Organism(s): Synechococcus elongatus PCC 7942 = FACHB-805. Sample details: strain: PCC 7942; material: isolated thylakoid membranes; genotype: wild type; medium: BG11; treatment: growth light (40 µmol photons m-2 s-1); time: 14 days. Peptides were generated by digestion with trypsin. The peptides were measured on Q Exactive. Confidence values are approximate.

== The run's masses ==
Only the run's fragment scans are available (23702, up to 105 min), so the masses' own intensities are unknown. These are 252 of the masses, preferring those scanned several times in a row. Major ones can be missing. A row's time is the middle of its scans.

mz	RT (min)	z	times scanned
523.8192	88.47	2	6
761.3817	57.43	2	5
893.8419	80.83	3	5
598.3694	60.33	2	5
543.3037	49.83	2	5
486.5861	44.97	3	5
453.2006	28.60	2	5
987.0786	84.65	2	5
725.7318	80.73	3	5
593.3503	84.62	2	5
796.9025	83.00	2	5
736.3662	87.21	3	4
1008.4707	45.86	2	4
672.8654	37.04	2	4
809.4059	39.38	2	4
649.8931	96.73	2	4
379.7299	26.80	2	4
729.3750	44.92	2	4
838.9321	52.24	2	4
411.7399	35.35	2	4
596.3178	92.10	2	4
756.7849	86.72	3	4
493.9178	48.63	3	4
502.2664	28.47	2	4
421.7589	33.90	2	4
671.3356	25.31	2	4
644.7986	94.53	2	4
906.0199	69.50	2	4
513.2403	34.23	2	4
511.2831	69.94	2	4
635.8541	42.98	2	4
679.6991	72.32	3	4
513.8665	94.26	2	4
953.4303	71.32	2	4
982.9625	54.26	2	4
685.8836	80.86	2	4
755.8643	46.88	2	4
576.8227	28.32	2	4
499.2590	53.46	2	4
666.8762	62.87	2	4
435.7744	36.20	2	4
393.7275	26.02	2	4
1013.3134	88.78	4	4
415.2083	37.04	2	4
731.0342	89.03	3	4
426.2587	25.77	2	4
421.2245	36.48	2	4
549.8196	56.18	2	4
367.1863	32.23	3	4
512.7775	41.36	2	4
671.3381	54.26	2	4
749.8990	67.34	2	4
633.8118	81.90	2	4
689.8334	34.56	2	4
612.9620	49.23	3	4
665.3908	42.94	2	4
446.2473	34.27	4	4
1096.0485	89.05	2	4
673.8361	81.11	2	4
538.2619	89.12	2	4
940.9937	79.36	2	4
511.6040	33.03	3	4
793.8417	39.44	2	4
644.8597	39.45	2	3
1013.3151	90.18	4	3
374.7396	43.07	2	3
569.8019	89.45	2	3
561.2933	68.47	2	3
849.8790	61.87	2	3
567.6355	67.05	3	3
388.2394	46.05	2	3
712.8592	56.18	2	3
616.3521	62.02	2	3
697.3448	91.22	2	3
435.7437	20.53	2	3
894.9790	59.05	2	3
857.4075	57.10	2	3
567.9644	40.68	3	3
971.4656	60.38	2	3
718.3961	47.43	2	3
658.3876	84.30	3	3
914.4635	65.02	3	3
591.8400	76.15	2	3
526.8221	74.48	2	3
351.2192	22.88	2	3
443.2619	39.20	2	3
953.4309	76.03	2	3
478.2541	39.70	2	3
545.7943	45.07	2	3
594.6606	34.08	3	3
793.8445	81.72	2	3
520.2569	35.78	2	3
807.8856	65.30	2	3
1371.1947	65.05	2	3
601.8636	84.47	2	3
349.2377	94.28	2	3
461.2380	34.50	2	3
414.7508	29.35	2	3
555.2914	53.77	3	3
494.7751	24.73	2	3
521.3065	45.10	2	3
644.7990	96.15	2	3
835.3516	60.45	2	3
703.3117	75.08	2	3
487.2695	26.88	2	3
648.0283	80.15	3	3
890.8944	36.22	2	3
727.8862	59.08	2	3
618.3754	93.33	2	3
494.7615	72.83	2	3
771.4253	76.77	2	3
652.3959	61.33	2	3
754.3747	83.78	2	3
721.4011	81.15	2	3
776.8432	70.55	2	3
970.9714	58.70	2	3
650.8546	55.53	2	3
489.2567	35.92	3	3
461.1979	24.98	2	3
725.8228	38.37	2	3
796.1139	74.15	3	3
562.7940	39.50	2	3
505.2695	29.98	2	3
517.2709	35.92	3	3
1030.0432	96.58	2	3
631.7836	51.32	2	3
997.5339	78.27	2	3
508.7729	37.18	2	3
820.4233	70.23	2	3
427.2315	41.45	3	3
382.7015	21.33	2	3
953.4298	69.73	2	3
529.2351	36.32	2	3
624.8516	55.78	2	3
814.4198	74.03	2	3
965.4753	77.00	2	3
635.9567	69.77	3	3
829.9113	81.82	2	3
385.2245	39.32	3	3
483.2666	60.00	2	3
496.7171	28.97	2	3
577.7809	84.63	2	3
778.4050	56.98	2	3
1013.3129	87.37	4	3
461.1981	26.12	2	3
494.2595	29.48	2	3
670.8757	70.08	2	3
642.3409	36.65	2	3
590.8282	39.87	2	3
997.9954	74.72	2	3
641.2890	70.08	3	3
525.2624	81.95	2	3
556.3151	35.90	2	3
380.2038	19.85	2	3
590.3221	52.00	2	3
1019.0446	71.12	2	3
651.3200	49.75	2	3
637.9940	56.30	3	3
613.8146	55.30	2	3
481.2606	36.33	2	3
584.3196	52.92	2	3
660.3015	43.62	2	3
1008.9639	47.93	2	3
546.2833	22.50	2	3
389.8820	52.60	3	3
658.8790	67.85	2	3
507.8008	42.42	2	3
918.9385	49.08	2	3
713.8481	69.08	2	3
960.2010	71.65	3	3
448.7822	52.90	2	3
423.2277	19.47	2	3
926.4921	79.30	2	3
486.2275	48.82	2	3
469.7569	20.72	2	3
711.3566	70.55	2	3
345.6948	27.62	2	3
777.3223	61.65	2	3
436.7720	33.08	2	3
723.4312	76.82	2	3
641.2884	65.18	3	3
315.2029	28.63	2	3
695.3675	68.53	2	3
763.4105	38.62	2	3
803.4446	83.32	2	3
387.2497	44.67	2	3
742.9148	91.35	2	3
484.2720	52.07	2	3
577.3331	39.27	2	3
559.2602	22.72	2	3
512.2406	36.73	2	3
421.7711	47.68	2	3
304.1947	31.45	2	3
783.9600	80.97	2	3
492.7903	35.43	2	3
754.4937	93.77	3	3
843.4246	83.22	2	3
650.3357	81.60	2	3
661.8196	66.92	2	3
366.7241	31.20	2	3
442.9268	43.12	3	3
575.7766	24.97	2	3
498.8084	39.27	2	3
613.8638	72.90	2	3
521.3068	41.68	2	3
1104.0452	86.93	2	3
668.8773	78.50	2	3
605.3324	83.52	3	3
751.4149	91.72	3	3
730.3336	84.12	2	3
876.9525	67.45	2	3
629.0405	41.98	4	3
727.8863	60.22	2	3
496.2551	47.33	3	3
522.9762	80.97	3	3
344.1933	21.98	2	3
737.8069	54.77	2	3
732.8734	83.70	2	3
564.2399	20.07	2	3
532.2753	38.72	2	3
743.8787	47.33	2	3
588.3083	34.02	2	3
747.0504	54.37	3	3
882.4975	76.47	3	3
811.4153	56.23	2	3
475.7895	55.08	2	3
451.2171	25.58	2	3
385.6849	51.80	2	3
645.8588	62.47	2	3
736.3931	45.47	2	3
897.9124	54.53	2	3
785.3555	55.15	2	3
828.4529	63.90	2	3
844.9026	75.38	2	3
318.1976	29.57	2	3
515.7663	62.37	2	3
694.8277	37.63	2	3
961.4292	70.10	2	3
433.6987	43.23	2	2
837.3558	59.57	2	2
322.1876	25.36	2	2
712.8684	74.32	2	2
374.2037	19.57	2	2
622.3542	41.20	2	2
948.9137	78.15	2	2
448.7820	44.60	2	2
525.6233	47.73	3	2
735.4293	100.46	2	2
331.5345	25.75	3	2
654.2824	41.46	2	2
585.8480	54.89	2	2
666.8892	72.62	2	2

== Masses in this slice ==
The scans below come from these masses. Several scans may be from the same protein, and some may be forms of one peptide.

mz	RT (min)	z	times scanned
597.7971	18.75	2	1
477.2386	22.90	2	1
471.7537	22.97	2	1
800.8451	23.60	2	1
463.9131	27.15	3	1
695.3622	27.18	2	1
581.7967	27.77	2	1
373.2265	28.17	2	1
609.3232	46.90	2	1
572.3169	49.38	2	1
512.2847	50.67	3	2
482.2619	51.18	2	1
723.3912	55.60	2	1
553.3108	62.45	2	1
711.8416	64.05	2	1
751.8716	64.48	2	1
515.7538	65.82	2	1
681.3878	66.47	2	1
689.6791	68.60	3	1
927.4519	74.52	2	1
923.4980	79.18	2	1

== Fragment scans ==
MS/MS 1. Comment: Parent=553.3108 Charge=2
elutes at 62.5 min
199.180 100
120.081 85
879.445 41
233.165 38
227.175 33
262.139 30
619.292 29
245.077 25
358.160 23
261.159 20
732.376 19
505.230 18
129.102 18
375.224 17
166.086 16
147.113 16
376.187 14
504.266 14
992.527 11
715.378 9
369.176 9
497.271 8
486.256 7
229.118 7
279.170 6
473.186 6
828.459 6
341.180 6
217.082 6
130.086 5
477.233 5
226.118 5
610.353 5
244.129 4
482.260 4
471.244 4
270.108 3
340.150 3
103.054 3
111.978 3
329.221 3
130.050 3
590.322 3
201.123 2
Fragment matches: [(147.113, "y1"), (262.139, "y2"), (375.224, "y3"), (504.266, "y4"), (619.292, "y5"), (732.376, "y6"), (879.445, "y7"), (992.527, "y8"), (227.175, "b2"), (129.102, "y1-H2O"), (130.086, "y1-NH3"), (244.129, "y2-H2O"), (486.256, "y4-H2O"), (199.180, "a2"), (201.123, "int(ID-CO)"), (217.082, "int(DE-CO)"), (229.118, "int(ID)"), (233.165, "int(LF-CO)"), (245.077, "int(DE)"), (261.159, "int(LF)"), (340.150, "int(IDE-H2O)"), (358.160, "int(IDE)"), (376.187, "int(FID)"), (471.244, "int(IDEL)"), (473.186, "int(DELD)"), (505.230, "int(FIDE)"), (120.081, "imm(F)")]
Putative peptide: ILFIDELDK (confidence 99%)
Protein: Uncharacterized AAA domain-containing protein ycf46 (Synpcc7942_0417, Q31R70)

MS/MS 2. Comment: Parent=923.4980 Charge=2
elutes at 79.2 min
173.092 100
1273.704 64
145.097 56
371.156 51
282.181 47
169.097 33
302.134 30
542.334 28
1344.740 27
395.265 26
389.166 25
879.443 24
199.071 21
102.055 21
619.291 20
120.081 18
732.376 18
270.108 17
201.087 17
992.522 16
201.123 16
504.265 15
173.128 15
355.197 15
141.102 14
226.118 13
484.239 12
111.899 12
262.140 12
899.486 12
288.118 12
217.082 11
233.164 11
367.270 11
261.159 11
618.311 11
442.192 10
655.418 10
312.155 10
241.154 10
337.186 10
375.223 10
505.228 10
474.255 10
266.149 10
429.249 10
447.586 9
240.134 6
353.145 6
Relative to scan 1, the neutral mass is about 740.37 Da heavier. Recurring here: scan 1's y2, y3, y4, y5, y6, y7 and y8.
Fragment matches: [(262.140, "y2"), (375.223, "y3"), (504.265, "y4"), (619.291, "y5"), (732.376, "y6"), (879.443, "y7"), (992.522, "y8"), (1273.704, "y11"), (1344.740, "y12"), (173.092, "b2"), (302.134, "b3"), (389.166, "b4"), (371.156, "b4-H2O"), (484.239, "b5-H2O"), (145.097, "a2"), (141.102, "int(AP-CO)"), (169.097, "int(AP)"), (173.128, "int(SI-CO)"), (199.071, "int(ES-H2O)"), (201.087, "int(AE)"), (201.123, "int(SI)"), (217.082, "int(ES)"), (233.164, "int(LF-CO)"), (240.134, "int(APA)"), (261.159, "int(LF)"), (270.108, "int(AES-H2O)"), (282.181, "int(IAP)"), (288.118, "int(AES)"), (395.265, "int(PAIL)"), (505.228, "int(FIDE)"), (542.334, "int(PAILF)"), (655.418, "int(PAILFI)"), (102.055, "imm(E)"), (120.081, "imm(F)")]
Putative peptide: TAESIAPAILFIDELDK (confidence 99%)
Protein: Uncharacterized AAA domain-containing protein ycf46 (Synpcc7942_0417, Q31R70)

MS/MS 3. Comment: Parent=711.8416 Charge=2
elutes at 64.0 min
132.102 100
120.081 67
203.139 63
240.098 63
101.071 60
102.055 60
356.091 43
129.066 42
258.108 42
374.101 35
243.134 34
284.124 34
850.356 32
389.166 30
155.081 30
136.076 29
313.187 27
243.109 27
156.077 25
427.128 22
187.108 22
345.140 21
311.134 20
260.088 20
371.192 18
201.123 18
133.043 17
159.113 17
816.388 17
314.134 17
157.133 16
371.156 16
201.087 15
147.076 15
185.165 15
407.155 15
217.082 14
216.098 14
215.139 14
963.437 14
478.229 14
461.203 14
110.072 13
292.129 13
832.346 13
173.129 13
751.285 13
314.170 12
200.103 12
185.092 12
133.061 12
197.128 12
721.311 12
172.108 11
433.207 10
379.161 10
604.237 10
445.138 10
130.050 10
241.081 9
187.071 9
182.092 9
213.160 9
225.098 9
Fragment matches: [(132.102, "y1"), (203.139, "y2"), (187.108, "b2"), (721.311, "b8"), (850.356, "b9"), (963.437, "b10"), (313.187, "y3-H2O"), (314.170, "y3-NH3"), (284.124, "b3-H2O"), (832.346, "b9-H2O"), (159.113, "a2"), (216.098, "int(SGA)"), (240.098, "int(GAE-H2O)"), (258.108, "int(GAE)"), (260.088, "int(SDG)"), (292.129, "int(GFS)"), (345.140, "int(SGAE)"), (371.192, "int(IEQ)"), (407.155, "int(SDGF)"), (101.071, "imm(Q)"), (102.055, "imm(E)"), (120.081, "imm(F)")]
Putative peptide: VSDGFSGAEIEQAL (confidence 90%)
Protein: Uncharacterized AAA domain-containing protein ycf46 (Synpcc7942_0417, Q31R70)

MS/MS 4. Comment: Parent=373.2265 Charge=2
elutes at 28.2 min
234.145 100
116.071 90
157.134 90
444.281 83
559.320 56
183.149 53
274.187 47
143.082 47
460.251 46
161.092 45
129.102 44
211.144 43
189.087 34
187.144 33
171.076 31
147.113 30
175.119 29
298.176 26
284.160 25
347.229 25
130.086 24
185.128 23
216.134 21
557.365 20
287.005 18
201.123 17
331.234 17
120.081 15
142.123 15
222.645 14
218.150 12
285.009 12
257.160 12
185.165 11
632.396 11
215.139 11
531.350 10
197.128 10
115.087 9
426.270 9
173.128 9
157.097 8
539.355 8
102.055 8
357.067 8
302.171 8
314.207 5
Fragment matches: [(147.113, "y1"), (234.145, "y2"), (347.229, "y3"), (444.281, "y4"), (222.645, "y4++"), (557.365, "y5"), (189.087, "b2"), (302.171, "b3"), (129.102, "y1-H2O"), (130.086, "y1-NH3"), (216.134, "y2-H2O"), (426.270, "y4-H2O"), (539.355, "y5-H2O"), (171.076, "b2-H2O"), (284.160, "b3-H2O"), (161.092, "a2"), (298.176, "int(PLS)")]
Putative peptide: STLPLSK (confidence 90%)
Protein: Uncharacterized AAA domain-containing protein ycf46 (Synpcc7942_0417, Q31R70)

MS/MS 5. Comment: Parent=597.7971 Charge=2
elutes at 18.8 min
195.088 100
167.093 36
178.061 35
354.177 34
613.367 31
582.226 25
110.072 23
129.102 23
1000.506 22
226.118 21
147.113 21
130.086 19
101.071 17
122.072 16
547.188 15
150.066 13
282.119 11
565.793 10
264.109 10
Fragment matches: [(147.113, "y1"), (613.367, "y5"), (1000.506, "y9"), (195.088, "b2"), (282.119, "b3"), (582.226, "b6"), (129.102, "y1-H2O"), (130.086, "y1-NH3"), (264.109, "b3-H2O"), (167.093, "a2"), (226.118, "int(PQ)"), (354.177, "int(PQQ)"), (101.071, "imm(Q)"), (110.072, "imm(H)")]
Putative peptide: GHSNGEPQQIK (confidence 90%)
Protein: Transcriptional regulator, BadM/Rrf2 family (Synpcc7942_1465, Q31N74)

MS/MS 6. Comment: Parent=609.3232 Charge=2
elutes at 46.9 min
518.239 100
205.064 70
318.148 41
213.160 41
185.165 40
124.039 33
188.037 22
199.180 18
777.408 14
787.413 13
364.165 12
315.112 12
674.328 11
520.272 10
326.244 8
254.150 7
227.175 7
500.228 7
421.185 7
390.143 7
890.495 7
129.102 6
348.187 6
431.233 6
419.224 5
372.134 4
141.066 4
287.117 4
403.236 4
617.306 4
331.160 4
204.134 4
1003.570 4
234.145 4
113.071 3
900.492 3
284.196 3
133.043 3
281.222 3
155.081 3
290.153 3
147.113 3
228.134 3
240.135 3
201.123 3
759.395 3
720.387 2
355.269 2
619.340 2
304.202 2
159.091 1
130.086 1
Fragment matches: [(147.113, "y1"), (204.134, "y2"), (364.165, "y3"), (421.185, "y4"), (518.239, "y5"), (617.306, "y6"), (674.328, "y7"), (787.413, "y8"), (900.492, "y9"), (205.064, "b2"), (318.148, "b3"), (431.233, "b4"), (129.102, "y1-H2O"), (130.086, "y1-NH3"), (141.066, "b2-CH4SO"), (254.150, "b3-CH4SO"), (290.153, "a3"), (403.236, "a4"), (155.081, "int(PG)"), (199.180, "int(LI-CO)"), (227.175, "int(LI)"), (284.196, "int(ILG)"), (315.112, "int(PGC[+57.0215])"), (372.134, "int(PGC[+57.0215]G)"), (133.043, "imm(C(cam))")]
Putative peptide: GM[+15.9949]LILGVPGC[+57.0215]GK (confidence 99%)
Protein: Uncharacterized AAA domain-containing protein ycf46 (Synpcc7942_0417, Q31R70)
Likely interfering peptide: LVILGTVTANSK, charge 2, m/z 608.37; its peaks: b2 213.160, y2 234.145, b3 326.244, y3 348.187, y4 419.224, y5 520.272, y6 619.340, y7 720.387, y8 777.408, y9 890.495

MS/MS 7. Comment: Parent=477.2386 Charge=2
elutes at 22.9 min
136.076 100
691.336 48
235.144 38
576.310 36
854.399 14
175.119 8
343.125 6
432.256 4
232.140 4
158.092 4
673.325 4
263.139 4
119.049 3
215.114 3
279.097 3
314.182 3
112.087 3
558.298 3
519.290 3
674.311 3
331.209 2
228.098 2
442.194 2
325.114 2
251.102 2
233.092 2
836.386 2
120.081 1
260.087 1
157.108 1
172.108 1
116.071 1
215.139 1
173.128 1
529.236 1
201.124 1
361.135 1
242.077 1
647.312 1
Fragment matches: [(175.119, "y1"), (232.140, "y2"), (331.209, "y3"), (432.256, "y4"), (519.290, "y5"), (576.310, "y6"), (691.336, "y7"), (854.399, "y8"), (263.139, "b2"), (157.108, "y1-H2O"), (158.092, "y1-NH3"), (215.114, "y2-NH3"), (314.182, "y3-NH3"), (558.298, "y6-H2O"), (673.325, "y7-H2O"), (674.311, "y7-NH3"), (836.386, "y8-H2O"), (235.144, "a2"), (173.128, "int(TV-CO)"), (201.124, "int(TV)"), (242.077, "int(DGS-H2O)"), (251.102, "int(YD-CO)"), (260.087, "int(DGS)"), (279.097, "int(YD)"), (361.135, "int(DGST)"), (112.087, "imm(R-NH3)"), (136.076, "imm(Y)")]
Putative peptide: VYDGSTVGR (confidence 99%)
Protein: Uncharacterized AAA domain-containing protein ycf46 (Synpcc7942_0417, Q31R70)

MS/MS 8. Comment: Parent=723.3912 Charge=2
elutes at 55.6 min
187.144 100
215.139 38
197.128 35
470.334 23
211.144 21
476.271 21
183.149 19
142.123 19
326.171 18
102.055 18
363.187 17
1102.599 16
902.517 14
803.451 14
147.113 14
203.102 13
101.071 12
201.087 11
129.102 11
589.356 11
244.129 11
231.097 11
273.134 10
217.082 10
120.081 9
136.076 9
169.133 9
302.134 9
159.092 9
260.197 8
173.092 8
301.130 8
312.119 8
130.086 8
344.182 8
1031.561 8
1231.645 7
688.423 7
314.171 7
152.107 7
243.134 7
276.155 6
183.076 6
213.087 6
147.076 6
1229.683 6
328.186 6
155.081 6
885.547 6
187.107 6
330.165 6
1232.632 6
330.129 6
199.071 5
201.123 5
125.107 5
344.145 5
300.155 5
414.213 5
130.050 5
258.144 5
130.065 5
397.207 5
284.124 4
Fragment matches: [(147.113, "y1"), (276.155, "y2"), (363.187, "y3"), (476.271, "y4"), (589.356, "y5"), (688.423, "y6"), (803.451, "y7"), (902.517, "y8"), (1031.561, "y9"), (1102.599, "y10"), (1231.645, "y11"), (215.139, "b2"), (344.182, "b3"), (129.102, "y1-H2O"), (130.086, "y1-NH3"), (258.144, "y2-H2O"), (197.128, "b2-H2O"), (326.171, "b3-H2O"), (397.207, "b4-H2O"), (187.144, "a2"), (173.092, "int(EA-CO)"), (183.076, "int(EA-H2O)"), (199.071, "int(SE-H2O)"), (201.087, "int(EA)"), (201.123, "int(LS)"), (203.102, "int(TE-CO)"), (213.087, "int(TE-H2O)"), (217.082, "int(SE)"), (231.097, "int(TE)"), (284.124, "int(TEA-H2O)"), (300.155, "int(AEV)"), (302.134, "int(TEA)"), (312.119, "int(EAE-H2O)"), (314.171, "int(VDV)"), (328.186, "int(DVI)"), (330.129, "int(EAE)"), (330.165, "int(LSE)"), (344.145, "int(EVD)"), (102.055, "imm(E)")]
Putative peptide: LTEAEVDVILSEK (confidence 99%)
Protein: Uncharacterized AAA domain-containing protein ycf46 (Synpcc7942_0417, Q31R70)

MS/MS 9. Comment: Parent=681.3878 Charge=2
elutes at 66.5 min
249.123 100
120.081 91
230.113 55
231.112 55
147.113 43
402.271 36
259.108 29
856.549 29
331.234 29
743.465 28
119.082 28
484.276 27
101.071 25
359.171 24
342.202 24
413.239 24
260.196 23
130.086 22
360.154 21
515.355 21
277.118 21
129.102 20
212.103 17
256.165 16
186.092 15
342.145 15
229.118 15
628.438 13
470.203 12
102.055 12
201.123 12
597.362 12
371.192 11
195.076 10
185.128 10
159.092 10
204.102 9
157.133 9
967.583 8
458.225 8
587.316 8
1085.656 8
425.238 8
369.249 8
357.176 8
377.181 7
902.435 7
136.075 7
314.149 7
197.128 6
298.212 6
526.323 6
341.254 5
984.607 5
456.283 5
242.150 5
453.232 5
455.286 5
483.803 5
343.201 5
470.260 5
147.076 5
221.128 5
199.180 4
Fragment matches: [(147.113, "y1"), (260.196, "y2"), (331.234, "y3"), (402.271, "y4"), (515.355, "y5"), (628.438, "y6"), (743.465, "y7"), (856.549, "y8"), (984.607, "y9"), (1085.656, "y10"), (277.118, "b2"), (129.102, "y1-H2O"), (130.086, "y1-NH3"), (967.583, "y9-NH3"), (483.803, "y9-H2O++"), (259.108, "b2-H2O"), (360.154, "b3-H2O"), (102.055, "a1"), (249.123, "a2"), (157.133, "int(IA-CO)"), (185.128, "int(IA)"), (201.123, "int(LD-CO)"), (212.103, "int(TQ-H2O)"), (229.118, "int(LD)"), (230.113, "int(TQ)"), (242.150, "int(QL)"), (256.165, "int(IAA)"), (298.212, "int(IIA)"), (342.202, "int(LDI)"), (357.176, "int(QLD)"), (359.171, "int(FTQ-H2O)"), (369.249, "int(IIAA)"), (377.181, "int(FTQ)"), (413.239, "int(DIIA)"), (455.286, "int(LDII)"), (458.225, "int(TQLD)"), (470.260, "int(QLDI)"), (101.071, "imm(Q)"), (120.081, "imm(F)")]
Putative peptide: EFTQLDIIAAIK (confidence 99%)
Protein: Uncharacterized AAA domain-containing protein ycf46 (Synpcc7942_0417, Q31R70)

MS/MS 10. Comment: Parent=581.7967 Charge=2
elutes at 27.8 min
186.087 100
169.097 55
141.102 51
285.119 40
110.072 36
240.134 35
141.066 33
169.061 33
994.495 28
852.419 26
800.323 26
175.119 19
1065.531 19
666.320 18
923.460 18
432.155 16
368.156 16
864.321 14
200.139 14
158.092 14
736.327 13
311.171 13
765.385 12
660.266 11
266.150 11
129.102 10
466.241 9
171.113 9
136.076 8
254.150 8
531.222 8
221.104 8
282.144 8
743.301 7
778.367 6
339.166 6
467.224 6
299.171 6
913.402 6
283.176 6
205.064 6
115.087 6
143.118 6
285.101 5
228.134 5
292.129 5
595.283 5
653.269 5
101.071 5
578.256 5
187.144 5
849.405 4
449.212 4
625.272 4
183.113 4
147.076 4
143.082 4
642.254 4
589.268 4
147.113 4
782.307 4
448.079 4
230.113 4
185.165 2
Fragment matches: [(175.119, "y1"), (466.241, "y3"), (595.283, "y4"), (666.320, "y5"), (765.385, "y6"), (852.419, "y7"), (923.460, "y8"), (994.495, "y9"), (1065.531, "y10"), (169.097, "b2"), (240.134, "b3"), (311.171, "b4"), (158.092, "y1-NH3"), (449.212, "y3-NH3"), (578.256, "y4-NH3"), (141.102, "a2"), (283.176, "a4"), (230.113, "int(AAS)"), (101.071, "imm(Q)"), (136.076, "imm(Y)")]
Putative peptide: PAAASVAEYQR (confidence 99%)
Protein: Uncharacterized AAA domain-containing protein ycf46 (Synpcc7942_0417, Q31R70)

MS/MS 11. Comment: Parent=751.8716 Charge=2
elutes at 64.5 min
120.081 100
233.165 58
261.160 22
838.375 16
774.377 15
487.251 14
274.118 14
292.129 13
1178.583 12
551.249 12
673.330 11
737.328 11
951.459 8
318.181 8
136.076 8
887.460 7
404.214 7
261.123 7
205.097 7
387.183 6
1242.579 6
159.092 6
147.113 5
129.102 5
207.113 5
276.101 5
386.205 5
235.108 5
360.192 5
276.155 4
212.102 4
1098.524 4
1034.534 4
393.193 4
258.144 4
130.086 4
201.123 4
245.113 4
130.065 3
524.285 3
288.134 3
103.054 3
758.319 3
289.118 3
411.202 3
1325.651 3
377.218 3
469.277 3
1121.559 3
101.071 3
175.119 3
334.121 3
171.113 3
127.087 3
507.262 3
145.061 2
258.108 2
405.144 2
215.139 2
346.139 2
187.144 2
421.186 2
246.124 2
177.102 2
Fragment matches: [(147.113, "y1"), (276.155, "y2"), (404.214, "y3"), (551.249, "y4"), (737.328, "y5"), (838.375, "y6"), (951.459, "y7"), (1098.524, "y8"), (1242.579, "y10"), (261.160, "b2"), (318.181, "b3"), (129.102, "y1-H2O"), (130.086, "y1-NH3"), (258.144, "y2-H2O"), (386.205, "y3-H2O"), (387.183, "y3-NH3"), (487.251, "y4-CH4SO"), (673.330, "y5-CH4SO"), (774.377, "y6-CH4SO"), (887.460, "y7-CH4SO"), (1034.534, "y8-CH4SO"), (1121.559, "y9-CH4SO"), (1178.583, "y10-CH4SO"), (1325.651, "y11-CH4SO"), (233.165, "a2"), (145.061, "int(GS)"), (177.102, "int(FG-CO)"), (187.144, "int(LT-CO)"), (205.097, "int(FG)"), (207.113, "int(SF-CO)"), (215.139, "int(LT)"), (235.108, "int(SF)"), (258.108, "int(QE)"), (274.118, "int(FGS-H2O)"), (276.101, "int(M[+15.9949]Q)"), (288.134, "int(TW)"), (292.129, "int(FGS)"), (334.121, "int(WM[+15.9949])"), (405.144, "int(M[+15.9949]QE)"), (101.071, "imm(Q)"), (120.081, "imm(F)"), (159.092, "imm(W)")]
Putative peptide: IFGSFLTWM[+15.9949]QEK (confidence 99%)
Protein: Uncharacterized AAA domain-containing protein ycf46 (Synpcc7942_0417, Q31R70)

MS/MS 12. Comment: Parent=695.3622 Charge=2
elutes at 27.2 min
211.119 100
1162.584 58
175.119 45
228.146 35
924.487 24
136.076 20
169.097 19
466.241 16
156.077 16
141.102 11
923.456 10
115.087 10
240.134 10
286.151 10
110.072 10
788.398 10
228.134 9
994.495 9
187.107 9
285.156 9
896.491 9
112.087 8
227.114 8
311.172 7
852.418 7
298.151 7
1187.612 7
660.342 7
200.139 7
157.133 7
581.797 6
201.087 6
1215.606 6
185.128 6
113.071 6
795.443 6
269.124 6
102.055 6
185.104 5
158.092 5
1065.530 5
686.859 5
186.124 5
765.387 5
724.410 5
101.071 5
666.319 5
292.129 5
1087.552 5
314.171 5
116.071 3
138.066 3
Relative to scan 10, this peptide measures about 227.13 Da heavier. The peaks in common include that scan's y1, y3, y5, y6, y7, y8, y9 and y10.
Fragment matches: [(175.119, "y1"), (466.241, "y3"), (666.319, "y5"), (765.387, "y6"), (852.418, "y7"), (923.456, "y8"), (994.495, "y9"), (1065.530, "y10"), (1162.584, "y11"), (581.797, "y11++"), (228.146, "b2"), (724.410, "b8"), (795.443, "b9"), (924.487, "b10"), (1087.552, "b11"), (1215.606, "b12"), (158.092, "y1-NH3"), (286.151, "y2-NH3"), (211.119, "b2-NH3"), (896.491, "a10"), (1187.612, "a12"), (141.102, "int(PA-CO)"), (169.097, "int(PA)"), (187.107, "int(SV)"), (201.087, "int(AE)"), (240.134, "int(PAA)"), (292.129, "int(YQ)"), (311.172, "int(PAAA)"), (101.071, "imm(Q)"), (102.055, "imm(E)"), (112.087, "imm(R-NH3)"), (136.076, "imm(Y)")]
Putative peptide: ARPAAASVAEYQR (confidence 90%)
Protein: Uncharacterized AAA domain-containing protein ycf46 (Synpcc7942_0417, Q31R70)

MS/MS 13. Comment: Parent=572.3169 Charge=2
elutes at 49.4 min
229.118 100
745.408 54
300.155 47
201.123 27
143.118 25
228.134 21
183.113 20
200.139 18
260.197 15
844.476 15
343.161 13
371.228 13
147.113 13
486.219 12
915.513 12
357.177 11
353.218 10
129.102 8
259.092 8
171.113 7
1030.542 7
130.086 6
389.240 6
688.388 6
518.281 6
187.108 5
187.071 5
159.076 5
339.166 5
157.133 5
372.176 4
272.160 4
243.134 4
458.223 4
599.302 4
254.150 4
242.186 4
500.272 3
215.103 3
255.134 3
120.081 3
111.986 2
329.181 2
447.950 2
Fragment matches: [(147.113, "y1"), (260.197, "y2"), (389.240, "y3"), (518.281, "y4"), (688.388, "y6"), (745.408, "y7"), (844.476, "y8"), (915.513, "y9"), (1030.542, "y10"), (229.118, "b2"), (300.155, "b3"), (129.102, "y1-H2O"), (130.086, "y1-NH3"), (242.186, "y2-H2O"), (371.228, "y3-H2O"), (500.272, "y4-H2O"), (201.123, "a2"), (272.160, "a3"), (143.118, "int(AV-CO)"), (159.076, "int(DA-CO)"), (171.113, "int(AV)"), (187.071, "int(DA)"), (228.134, "int(AVG)"), (243.134, "int(LE)"), (259.092, "int(EE)"), (343.161, "int(DAVG)"), (357.177, "int(GGLE)"), (372.176, "int(LEE)")]
Putative peptide: LDAVGGLEELK (confidence 99%)
Protein: Uncharacterized AAA domain-containing protein ycf46 (Synpcc7942_0417, Q31R70)

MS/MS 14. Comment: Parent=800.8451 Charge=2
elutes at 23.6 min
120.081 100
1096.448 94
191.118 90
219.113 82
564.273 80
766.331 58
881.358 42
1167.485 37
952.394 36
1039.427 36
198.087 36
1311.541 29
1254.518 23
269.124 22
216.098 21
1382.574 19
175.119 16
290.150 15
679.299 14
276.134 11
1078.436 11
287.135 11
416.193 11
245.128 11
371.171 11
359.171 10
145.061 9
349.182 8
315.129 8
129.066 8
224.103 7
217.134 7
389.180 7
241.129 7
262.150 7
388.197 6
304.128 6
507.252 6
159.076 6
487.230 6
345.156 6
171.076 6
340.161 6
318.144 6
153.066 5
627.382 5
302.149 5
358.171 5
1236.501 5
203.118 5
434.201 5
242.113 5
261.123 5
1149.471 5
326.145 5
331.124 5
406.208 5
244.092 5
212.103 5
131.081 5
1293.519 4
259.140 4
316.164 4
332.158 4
Fragment matches: [(175.119, "y1"), (262.150, "y2"), (349.182, "y3"), (507.252, "y5"), (564.273, "y6"), (679.299, "y7"), (766.331, "y8"), (881.358, "y9"), (952.394, "y10"), (1039.427, "y11"), (1096.448, "y12"), (1167.485, "y13"), (1254.518, "y14"), (1311.541, "y15"), (1382.574, "y16"), (219.113, "b2"), (290.150, "b3"), (434.201, "b5"), (332.158, "y3-NH3"), (1078.436, "y12-H2O"), (1149.471, "y13-H2O"), (1236.501, "y14-H2O"), (1293.519, "y15-H2O"), (416.193, "b5-H2O"), (487.230, "b6-H2O"), (191.118, "a2"), (406.208, "a5"), (129.066, "int(AG)"), (131.081, "int(SA-CO)"), (145.061, "int(GS)"), (159.076, "int(SA)"), (198.087, "int(AGS-H2O)"), (216.098, "int(AGS)"), (276.134, "int(FAG)"), (287.135, "int(AGSA)"), (331.124, "int(GSAD)"), (120.081, "imm(F)")]
Putative peptide: AFAGSAGSADSDGGTSSR (confidence 99%)
Protein: Uncharacterized AAA domain-containing protein ycf46 (Synpcc7942_0417, Q31R70)

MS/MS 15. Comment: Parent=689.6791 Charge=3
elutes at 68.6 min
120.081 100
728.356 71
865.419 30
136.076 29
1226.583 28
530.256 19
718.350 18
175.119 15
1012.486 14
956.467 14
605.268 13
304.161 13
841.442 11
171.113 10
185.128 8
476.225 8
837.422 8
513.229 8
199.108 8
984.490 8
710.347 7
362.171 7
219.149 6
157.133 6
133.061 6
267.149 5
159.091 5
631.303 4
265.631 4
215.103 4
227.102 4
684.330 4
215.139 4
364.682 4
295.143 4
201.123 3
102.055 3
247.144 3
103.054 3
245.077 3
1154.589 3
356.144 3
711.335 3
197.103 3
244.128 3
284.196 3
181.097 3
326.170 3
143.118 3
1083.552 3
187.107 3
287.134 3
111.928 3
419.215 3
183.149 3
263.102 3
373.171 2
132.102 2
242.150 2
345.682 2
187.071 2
Fragment matches: [(175.119, "y1"), (304.161, "y2"), (530.256, "y4"), (265.631, "y4++"), (631.303, "y5"), (728.356, "y6"), (364.682, "y6++"), (841.442, "y7"), (956.467, "y8"), (476.225, "b4"), (605.268, "b5"), (718.350, "b6"), (865.419, "b7"), (1012.486, "b8"), (1226.583, "b10"), (287.134, "y2-NH3"), (513.229, "y4-NH3"), (710.347, "y6-H2O"), (711.335, "y6-NH3"), (197.103, "b2-NH3"), (837.422, "a7"), (984.490, "a8"), (171.113, "int(PT-CO)"), (181.097, "int(PT-H2O)"), (187.107, "int(VD-CO)"), (199.108, "int(PT)"), (215.103, "int(VD)"), (219.149, "int(FV-CO)"), (227.102, "int(PE)"), (245.077, "int(DE)"), (247.144, "int(FV)"), (263.102, "int(FD)"), (267.149, "int(FF-CO)"), (295.143, "int(FF)"), (326.170, "int(DLP)"), (356.144, "int(PEE)"), (362.171, "int(FVD)"), (102.055, "imm(E)"), (120.081, "imm(F)")]
Putative peptide: GRFDEIFFVDLPTPEER (confidence 99%)
Protein: Uncharacterized AAA domain-containing protein ycf46 (Synpcc7942_0417, Q31R70)

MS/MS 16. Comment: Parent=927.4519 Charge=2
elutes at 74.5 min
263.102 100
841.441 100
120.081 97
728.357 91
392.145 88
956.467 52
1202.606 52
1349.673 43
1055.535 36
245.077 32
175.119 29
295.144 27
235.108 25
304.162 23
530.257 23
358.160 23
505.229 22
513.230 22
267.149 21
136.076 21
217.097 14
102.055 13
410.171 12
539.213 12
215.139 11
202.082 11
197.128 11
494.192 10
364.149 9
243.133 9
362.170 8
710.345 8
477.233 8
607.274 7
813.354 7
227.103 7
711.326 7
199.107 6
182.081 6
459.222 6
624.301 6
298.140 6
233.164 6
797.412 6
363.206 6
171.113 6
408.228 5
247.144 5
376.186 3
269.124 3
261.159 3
Against scan 15, this peptide measures about 213.13 Da lighter. Recurring here: scan 15's y1, y2, y4, y6, y7 and y8. Shifted by that mass: that scan's b4 to 263.102 (b2 here), b5 to 392.145 (b3 here), b6 to 505.229 (b4 here).
Fragment matches: [(175.119, "y1"), (304.162, "y2"), (530.257, "y4"), (728.357, "y6"), (841.441, "y7"), (956.467, "y8"), (1055.535, "y9"), (1202.606, "y10"), (1349.673, "y11"), (263.102, "b2"), (392.145, "b3"), (505.229, "b4"), (513.230, "y4-NH3"), (710.345, "y6-H2O"), (711.326, "y6-NH3"), (235.108, "a2"), (364.149, "a3"), (477.233, "a4"), (171.113, "int(PT-CO)"), (199.107, "int(PT)"), (215.139, "int(EI-CO)"), (227.103, "int(PE)"), (233.164, "int(IF-CO)"), (243.133, "int(EI)"), (245.077, "int(DE)"), (247.144, "int(FV)"), (261.159, "int(IF)"), (267.149, "int(FF-CO)"), (295.144, "int(FF)"), (358.160, "int(DEI)"), (362.170, "int(FVD)"), (408.228, "int(IFF)"), (102.055, "imm(E)"), (120.081, "imm(F)")]
Putative peptide: FDEIFFVDLPTPEER (confidence 99%)
Protein: Uncharacterized AAA domain-containing protein ycf46 (Synpcc7942_0417, Q31R70)

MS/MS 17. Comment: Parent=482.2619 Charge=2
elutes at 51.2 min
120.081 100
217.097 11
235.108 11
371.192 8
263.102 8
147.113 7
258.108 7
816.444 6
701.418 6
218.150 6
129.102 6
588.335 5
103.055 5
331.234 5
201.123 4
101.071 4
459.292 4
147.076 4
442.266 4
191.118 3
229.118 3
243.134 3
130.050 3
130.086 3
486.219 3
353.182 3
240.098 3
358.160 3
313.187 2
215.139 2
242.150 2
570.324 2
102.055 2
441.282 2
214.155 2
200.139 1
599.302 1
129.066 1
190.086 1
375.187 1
Fragment matches: [(147.113, "y1"), (218.150, "y2"), (331.234, "y3"), (459.292, "y4"), (588.335, "y5"), (701.418, "y6"), (816.444, "y7"), (263.102, "b2"), (129.102, "y1-H2O"), (130.086, "y1-NH3"), (200.139, "y2-H2O"), (201.123, "y2-NH3"), (441.282, "y4-H2O"), (442.266, "y4-NH3"), (570.324, "y5-H2O"), (235.108, "a2"), (214.155, "int(QL-CO)"), (215.139, "int(LE-CO)"), (229.118, "int(DL)"), (240.098, "int(EQ-H2O)"), (242.150, "int(QL)"), (243.134, "int(LE)"), (258.108, "int(EQ)"), (313.187, "int(QLA)"), (353.182, "int(LEQ-H2O)"), (358.160, "int(DLE)"), (371.192, "int(LEQ)"), (486.219, "int(DLEQ)"), (101.071, "imm(Q)"), (102.055, "imm(E)"), (120.081, "imm(F)")]
Putative peptide: FDLEQLAK (confidence 99%)
Protein: Uncharacterized AAA domain-containing protein ycf46 (Synpcc7942_0417, Q31R70)

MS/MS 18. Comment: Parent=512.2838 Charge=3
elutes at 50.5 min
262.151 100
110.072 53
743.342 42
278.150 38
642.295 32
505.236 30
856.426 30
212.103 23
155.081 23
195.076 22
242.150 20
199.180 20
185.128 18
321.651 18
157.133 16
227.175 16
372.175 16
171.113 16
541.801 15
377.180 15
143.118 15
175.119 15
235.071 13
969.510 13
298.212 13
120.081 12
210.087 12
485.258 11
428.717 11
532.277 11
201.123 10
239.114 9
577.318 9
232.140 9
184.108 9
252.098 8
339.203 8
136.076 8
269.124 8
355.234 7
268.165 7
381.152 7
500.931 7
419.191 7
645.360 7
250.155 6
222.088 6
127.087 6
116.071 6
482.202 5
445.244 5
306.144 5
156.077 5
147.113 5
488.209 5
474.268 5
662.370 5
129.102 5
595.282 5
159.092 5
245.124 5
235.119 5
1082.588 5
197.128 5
Fragment matches: [(175.119, "y1"), (262.151, "y2"), (377.180, "y3"), (505.236, "y4"), (642.295, "y5"), (321.651, "y5++"), (743.342, "y6"), (372.175, "y6++"), (856.426, "y7"), (428.717, "y7++"), (969.510, "y8"), (485.258, "y8++"), (1082.588, "y9"), (541.801, "y9++"), (577.318, "y10++"), (662.370, "y12++"), (474.268, "y13+++"), (212.103, "b2"), (269.124, "b3"), (245.124, "y2-NH3"), (488.209, "y4-NH3"), (195.076, "b2-NH3"), (252.098, "b3-NH3"), (184.108, "a2"), (127.087, "int(PG-CO)"), (143.118, "int(GL-CO)"), (155.081, "int(PG)"), (157.133, "int(LA-CO)"), (171.113, "int(GL)"), (185.128, "int(LA)"), (199.180, "int(LL-CO)"), (227.175, "int(LL)"), (239.114, "int(TH)"), (242.150, "int(GLA)"), (268.165, "int(PGL)"), (298.212, "int(LAL)"), (339.203, "int(PGLA)"), (355.234, "int(GLAL)"), (381.152, "int(HQD)"), (482.202, "int(THQD)"), (110.072, "imm(H)")]
Putative peptide: NPGLALLLTHQDSR (confidence 99%)
Protein: Sodium dependent transporter (Synpcc7942_1644, Q31MP5)

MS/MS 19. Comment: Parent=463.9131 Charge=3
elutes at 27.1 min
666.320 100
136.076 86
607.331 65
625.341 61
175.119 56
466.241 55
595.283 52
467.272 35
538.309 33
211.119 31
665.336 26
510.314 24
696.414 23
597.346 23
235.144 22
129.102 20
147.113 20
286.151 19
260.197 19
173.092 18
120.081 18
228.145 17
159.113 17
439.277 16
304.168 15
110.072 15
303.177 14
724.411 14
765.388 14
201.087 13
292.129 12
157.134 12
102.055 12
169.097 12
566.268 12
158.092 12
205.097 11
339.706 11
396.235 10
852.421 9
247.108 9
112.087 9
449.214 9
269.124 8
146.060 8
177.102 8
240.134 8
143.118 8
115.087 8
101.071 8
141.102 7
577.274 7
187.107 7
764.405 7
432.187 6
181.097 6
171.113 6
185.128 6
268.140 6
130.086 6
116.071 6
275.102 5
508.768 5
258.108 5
Same neutral mass as scan 12, in a different charge state and at about the same time. The peaks in common include that scan's b2, b8, y1, y3, y5, y6 and y7.
Fragment matches: [(175.119, "y1"), (303.177, "y2"), (466.241, "y3"), (595.283, "y4"), (666.320, "y5"), (765.388, "y6"), (852.421, "y7"), (228.145, "b2"), (396.235, "b4"), (467.272, "b5"), (538.309, "b6"), (625.341, "b7"), (724.411, "b8"), (158.092, "y1-NH3"), (286.151, "y2-NH3"), (449.214, "y3-NH3"), (577.274, "y4-H2O"), (211.119, "b2-NH3"), (607.331, "b7-H2O"), (304.168, "b7-H2O++"), (439.277, "a5"), (510.314, "a6"), (597.346, "a7"), (696.414, "a8"), (141.102, "int(PA-CO)"), (143.118, "int(VA-CO)"), (159.113, "int(SV-CO)"), (169.097, "int(PA)"), (171.113, "int(VA)"), (173.092, "int(AE-CO)"), (187.107, "int(SV)"), (201.087, "int(AE)"), (240.134, "int(PAA)"), (292.129, "int(YQ)"), (101.071, "imm(Q)"), (102.055, "imm(E)"), (112.087, "imm(R-NH3)"), (136.076, "imm(Y)")]
Putative peptide: ARPAAASVAEYQR (confidence 99%)
Protein: Uncharacterized AAA domain-containing protein ycf46 (Synpcc7942_0417, Q31R70)

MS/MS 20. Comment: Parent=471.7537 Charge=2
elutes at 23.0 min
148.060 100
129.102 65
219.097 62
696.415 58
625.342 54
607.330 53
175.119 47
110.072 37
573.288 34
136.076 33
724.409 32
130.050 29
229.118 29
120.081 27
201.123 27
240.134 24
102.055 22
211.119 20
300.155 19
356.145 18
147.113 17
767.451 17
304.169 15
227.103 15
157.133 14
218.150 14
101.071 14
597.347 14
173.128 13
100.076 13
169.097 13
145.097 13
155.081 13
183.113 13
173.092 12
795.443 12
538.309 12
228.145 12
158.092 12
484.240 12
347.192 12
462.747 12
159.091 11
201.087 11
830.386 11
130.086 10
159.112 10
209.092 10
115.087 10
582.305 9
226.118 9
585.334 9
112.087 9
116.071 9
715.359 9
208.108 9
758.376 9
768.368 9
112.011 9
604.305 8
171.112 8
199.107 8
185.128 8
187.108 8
Relative to scan 12, this peptide measures about 447.22 Da lighter. Shared peaks include that scan's b2, b8 and b9. Moved by the same mass: that scan's y5 to 219.097 (y2 here), y11 to 715.359 (y8 here).
Fragment matches: [(148.060, "y1"), (219.097, "y2"), (715.359, "y8"), (228.145, "b2"), (538.309, "b6"), (625.342, "b7"), (724.409, "b8"), (795.443, "b9"), (130.050, "y1-H2O"), (201.087, "y2-H2O"), (300.155, "y3-H2O"), (211.119, "b2-NH3"), (607.330, "b7-H2O"), (304.169, "b7-H2O++"), (597.347, "a7"), (696.415, "a8"), (767.451, "a9"), (462.747, "prec-H2O++"), (240.134, "int(PAA)"), (102.055, "imm(E)"), (112.087, "imm(R-NH3)")]
Putative peptide: ARPAAASVAE (confidence 99%)
Protein: Uncharacterized AAA domain-containing protein ycf46 (Synpcc7942_0417, Q31R70)

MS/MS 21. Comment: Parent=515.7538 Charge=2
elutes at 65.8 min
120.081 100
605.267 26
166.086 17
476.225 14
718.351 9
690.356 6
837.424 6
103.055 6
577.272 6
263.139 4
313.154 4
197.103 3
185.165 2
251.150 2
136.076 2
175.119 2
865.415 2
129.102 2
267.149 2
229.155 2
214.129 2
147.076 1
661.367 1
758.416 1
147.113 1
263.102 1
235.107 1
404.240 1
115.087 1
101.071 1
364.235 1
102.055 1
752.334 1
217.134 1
Relative to scan 15, this peptide measures about 1036.52 Da lighter. Shared peaks include scan 15's b4, b5, b6 and b7.
Fragment matches: [(166.086, "y1"), (313.154, "y2"), (214.129, "b2"), (476.225, "b4"), (605.267, "b5"), (718.351, "b6"), (865.415, "b7"), (197.103, "b2-NH3"), (577.272, "a5"), (690.356, "a6"), (837.424, "a7"), (235.107, "int(FD-CO)"), (263.102, "int(FD)"), (102.055, "imm(E)"), (120.081, "imm(F)")]
Putative peptide: GRFDEIFF (confidence 98%)
Protein: Uncharacterized AAA domain-containing protein ycf46 (Synpcc7942_0417, Q31R70)

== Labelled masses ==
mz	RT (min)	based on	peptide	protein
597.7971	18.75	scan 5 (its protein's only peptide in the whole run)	GHSNGEPQQIK	Transcriptional regulator, BadM/Rrf2 family (Q31N74) (rests on one peptide)
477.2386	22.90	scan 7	VYDGSTVGR	Uncharacterized AAA domain-containing protein ycf46 (Q31R70)
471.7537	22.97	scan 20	ARPAAASVAE	Uncharacterized AAA domain-containing protein ycf46 (Q31R70)
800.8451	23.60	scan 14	AFAGSAGSADSDGGTSSR	Uncharacterized AAA domain-containing protein ycf46 (Q31R70)
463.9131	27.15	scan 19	ARPAAASVAEYQR	Uncharacterized AAA domain-containing protein ycf46 (Q31R70)
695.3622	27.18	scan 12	ARPAAASVAEYQR	Uncharacterized AAA domain-containing protein ycf46 (Q31R70)
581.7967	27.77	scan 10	PAAASVAEYQR	Uncharacterized AAA domain-containing protein ycf46 (Q31R70)
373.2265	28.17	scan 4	STLPLSK	Uncharacterized AAA domain-containing protein ycf46 (Q31R70)
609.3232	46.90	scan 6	GM[+15.9949]LILGVPGC[+57.0215]GK	Uncharacterized AAA domain-containing protein ycf46 (Q31R70)
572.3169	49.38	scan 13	LDAVGGLEELK	Uncharacterized AAA domain-containing protein ycf46 (Q31R70)
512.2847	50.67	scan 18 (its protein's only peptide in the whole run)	NPGLALLLTHQDSR	Sodium dependent transporter (Q31MP5) (rests on one peptide)
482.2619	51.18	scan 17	FDLEQLAK	Uncharacterized AAA domain-containing protein ycf46 (Q31R70)
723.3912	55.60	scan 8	LTEAEVDVILSEK	Uncharacterized AAA domain-containing protein ycf46 (Q31R70)
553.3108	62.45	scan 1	ILFIDELDK	Uncharacterized AAA domain-containing protein ycf46 (Q31R70)
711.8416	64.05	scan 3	VSDGFSGAEIEQAL	Uncharacterized AAA domain-containing protein ycf46 (Q31R70)
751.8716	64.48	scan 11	IFGSFLTWM[+15.9949]QEK	Uncharacterized AAA domain-containing protein ycf46 (Q31R70)
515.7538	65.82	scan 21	GRFDEIFF	Uncharacterized AAA domain-containing protein ycf46 (Q31R70)
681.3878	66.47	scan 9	EFTQLDIIAAIK	Uncharacterized AAA domain-containing protein ycf46 (Q31R70)
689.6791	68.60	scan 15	GRFDEIFFVDLPTPEER	Uncharacterized AAA domain-containing protein ycf46 (Q31R70)
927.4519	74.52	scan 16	FDEIFFVDLPTPEER	Uncharacterized AAA domain-containing protein ycf46 (Q31R70)
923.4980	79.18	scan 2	TAESIAPAILFIDELDK	Uncharacterized AAA domain-containing protein ycf46 (Q31R70)

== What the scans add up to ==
- Scans 1, 2, 3, 4, 6, 7, 8, 9, 10, 11, 12, 13, 14, 15, 16, 17, 19, 20 and 21: 18 peptides of Uncharacterized AAA domain-containing protein ycf46 (Synpcc7942_0417, Q31R70). These scans cover residues 196-208, 227-237, 261-272, 295-303, 314-360, 384-400, 418-439, 452-470 and 487-499 of its 502 residues.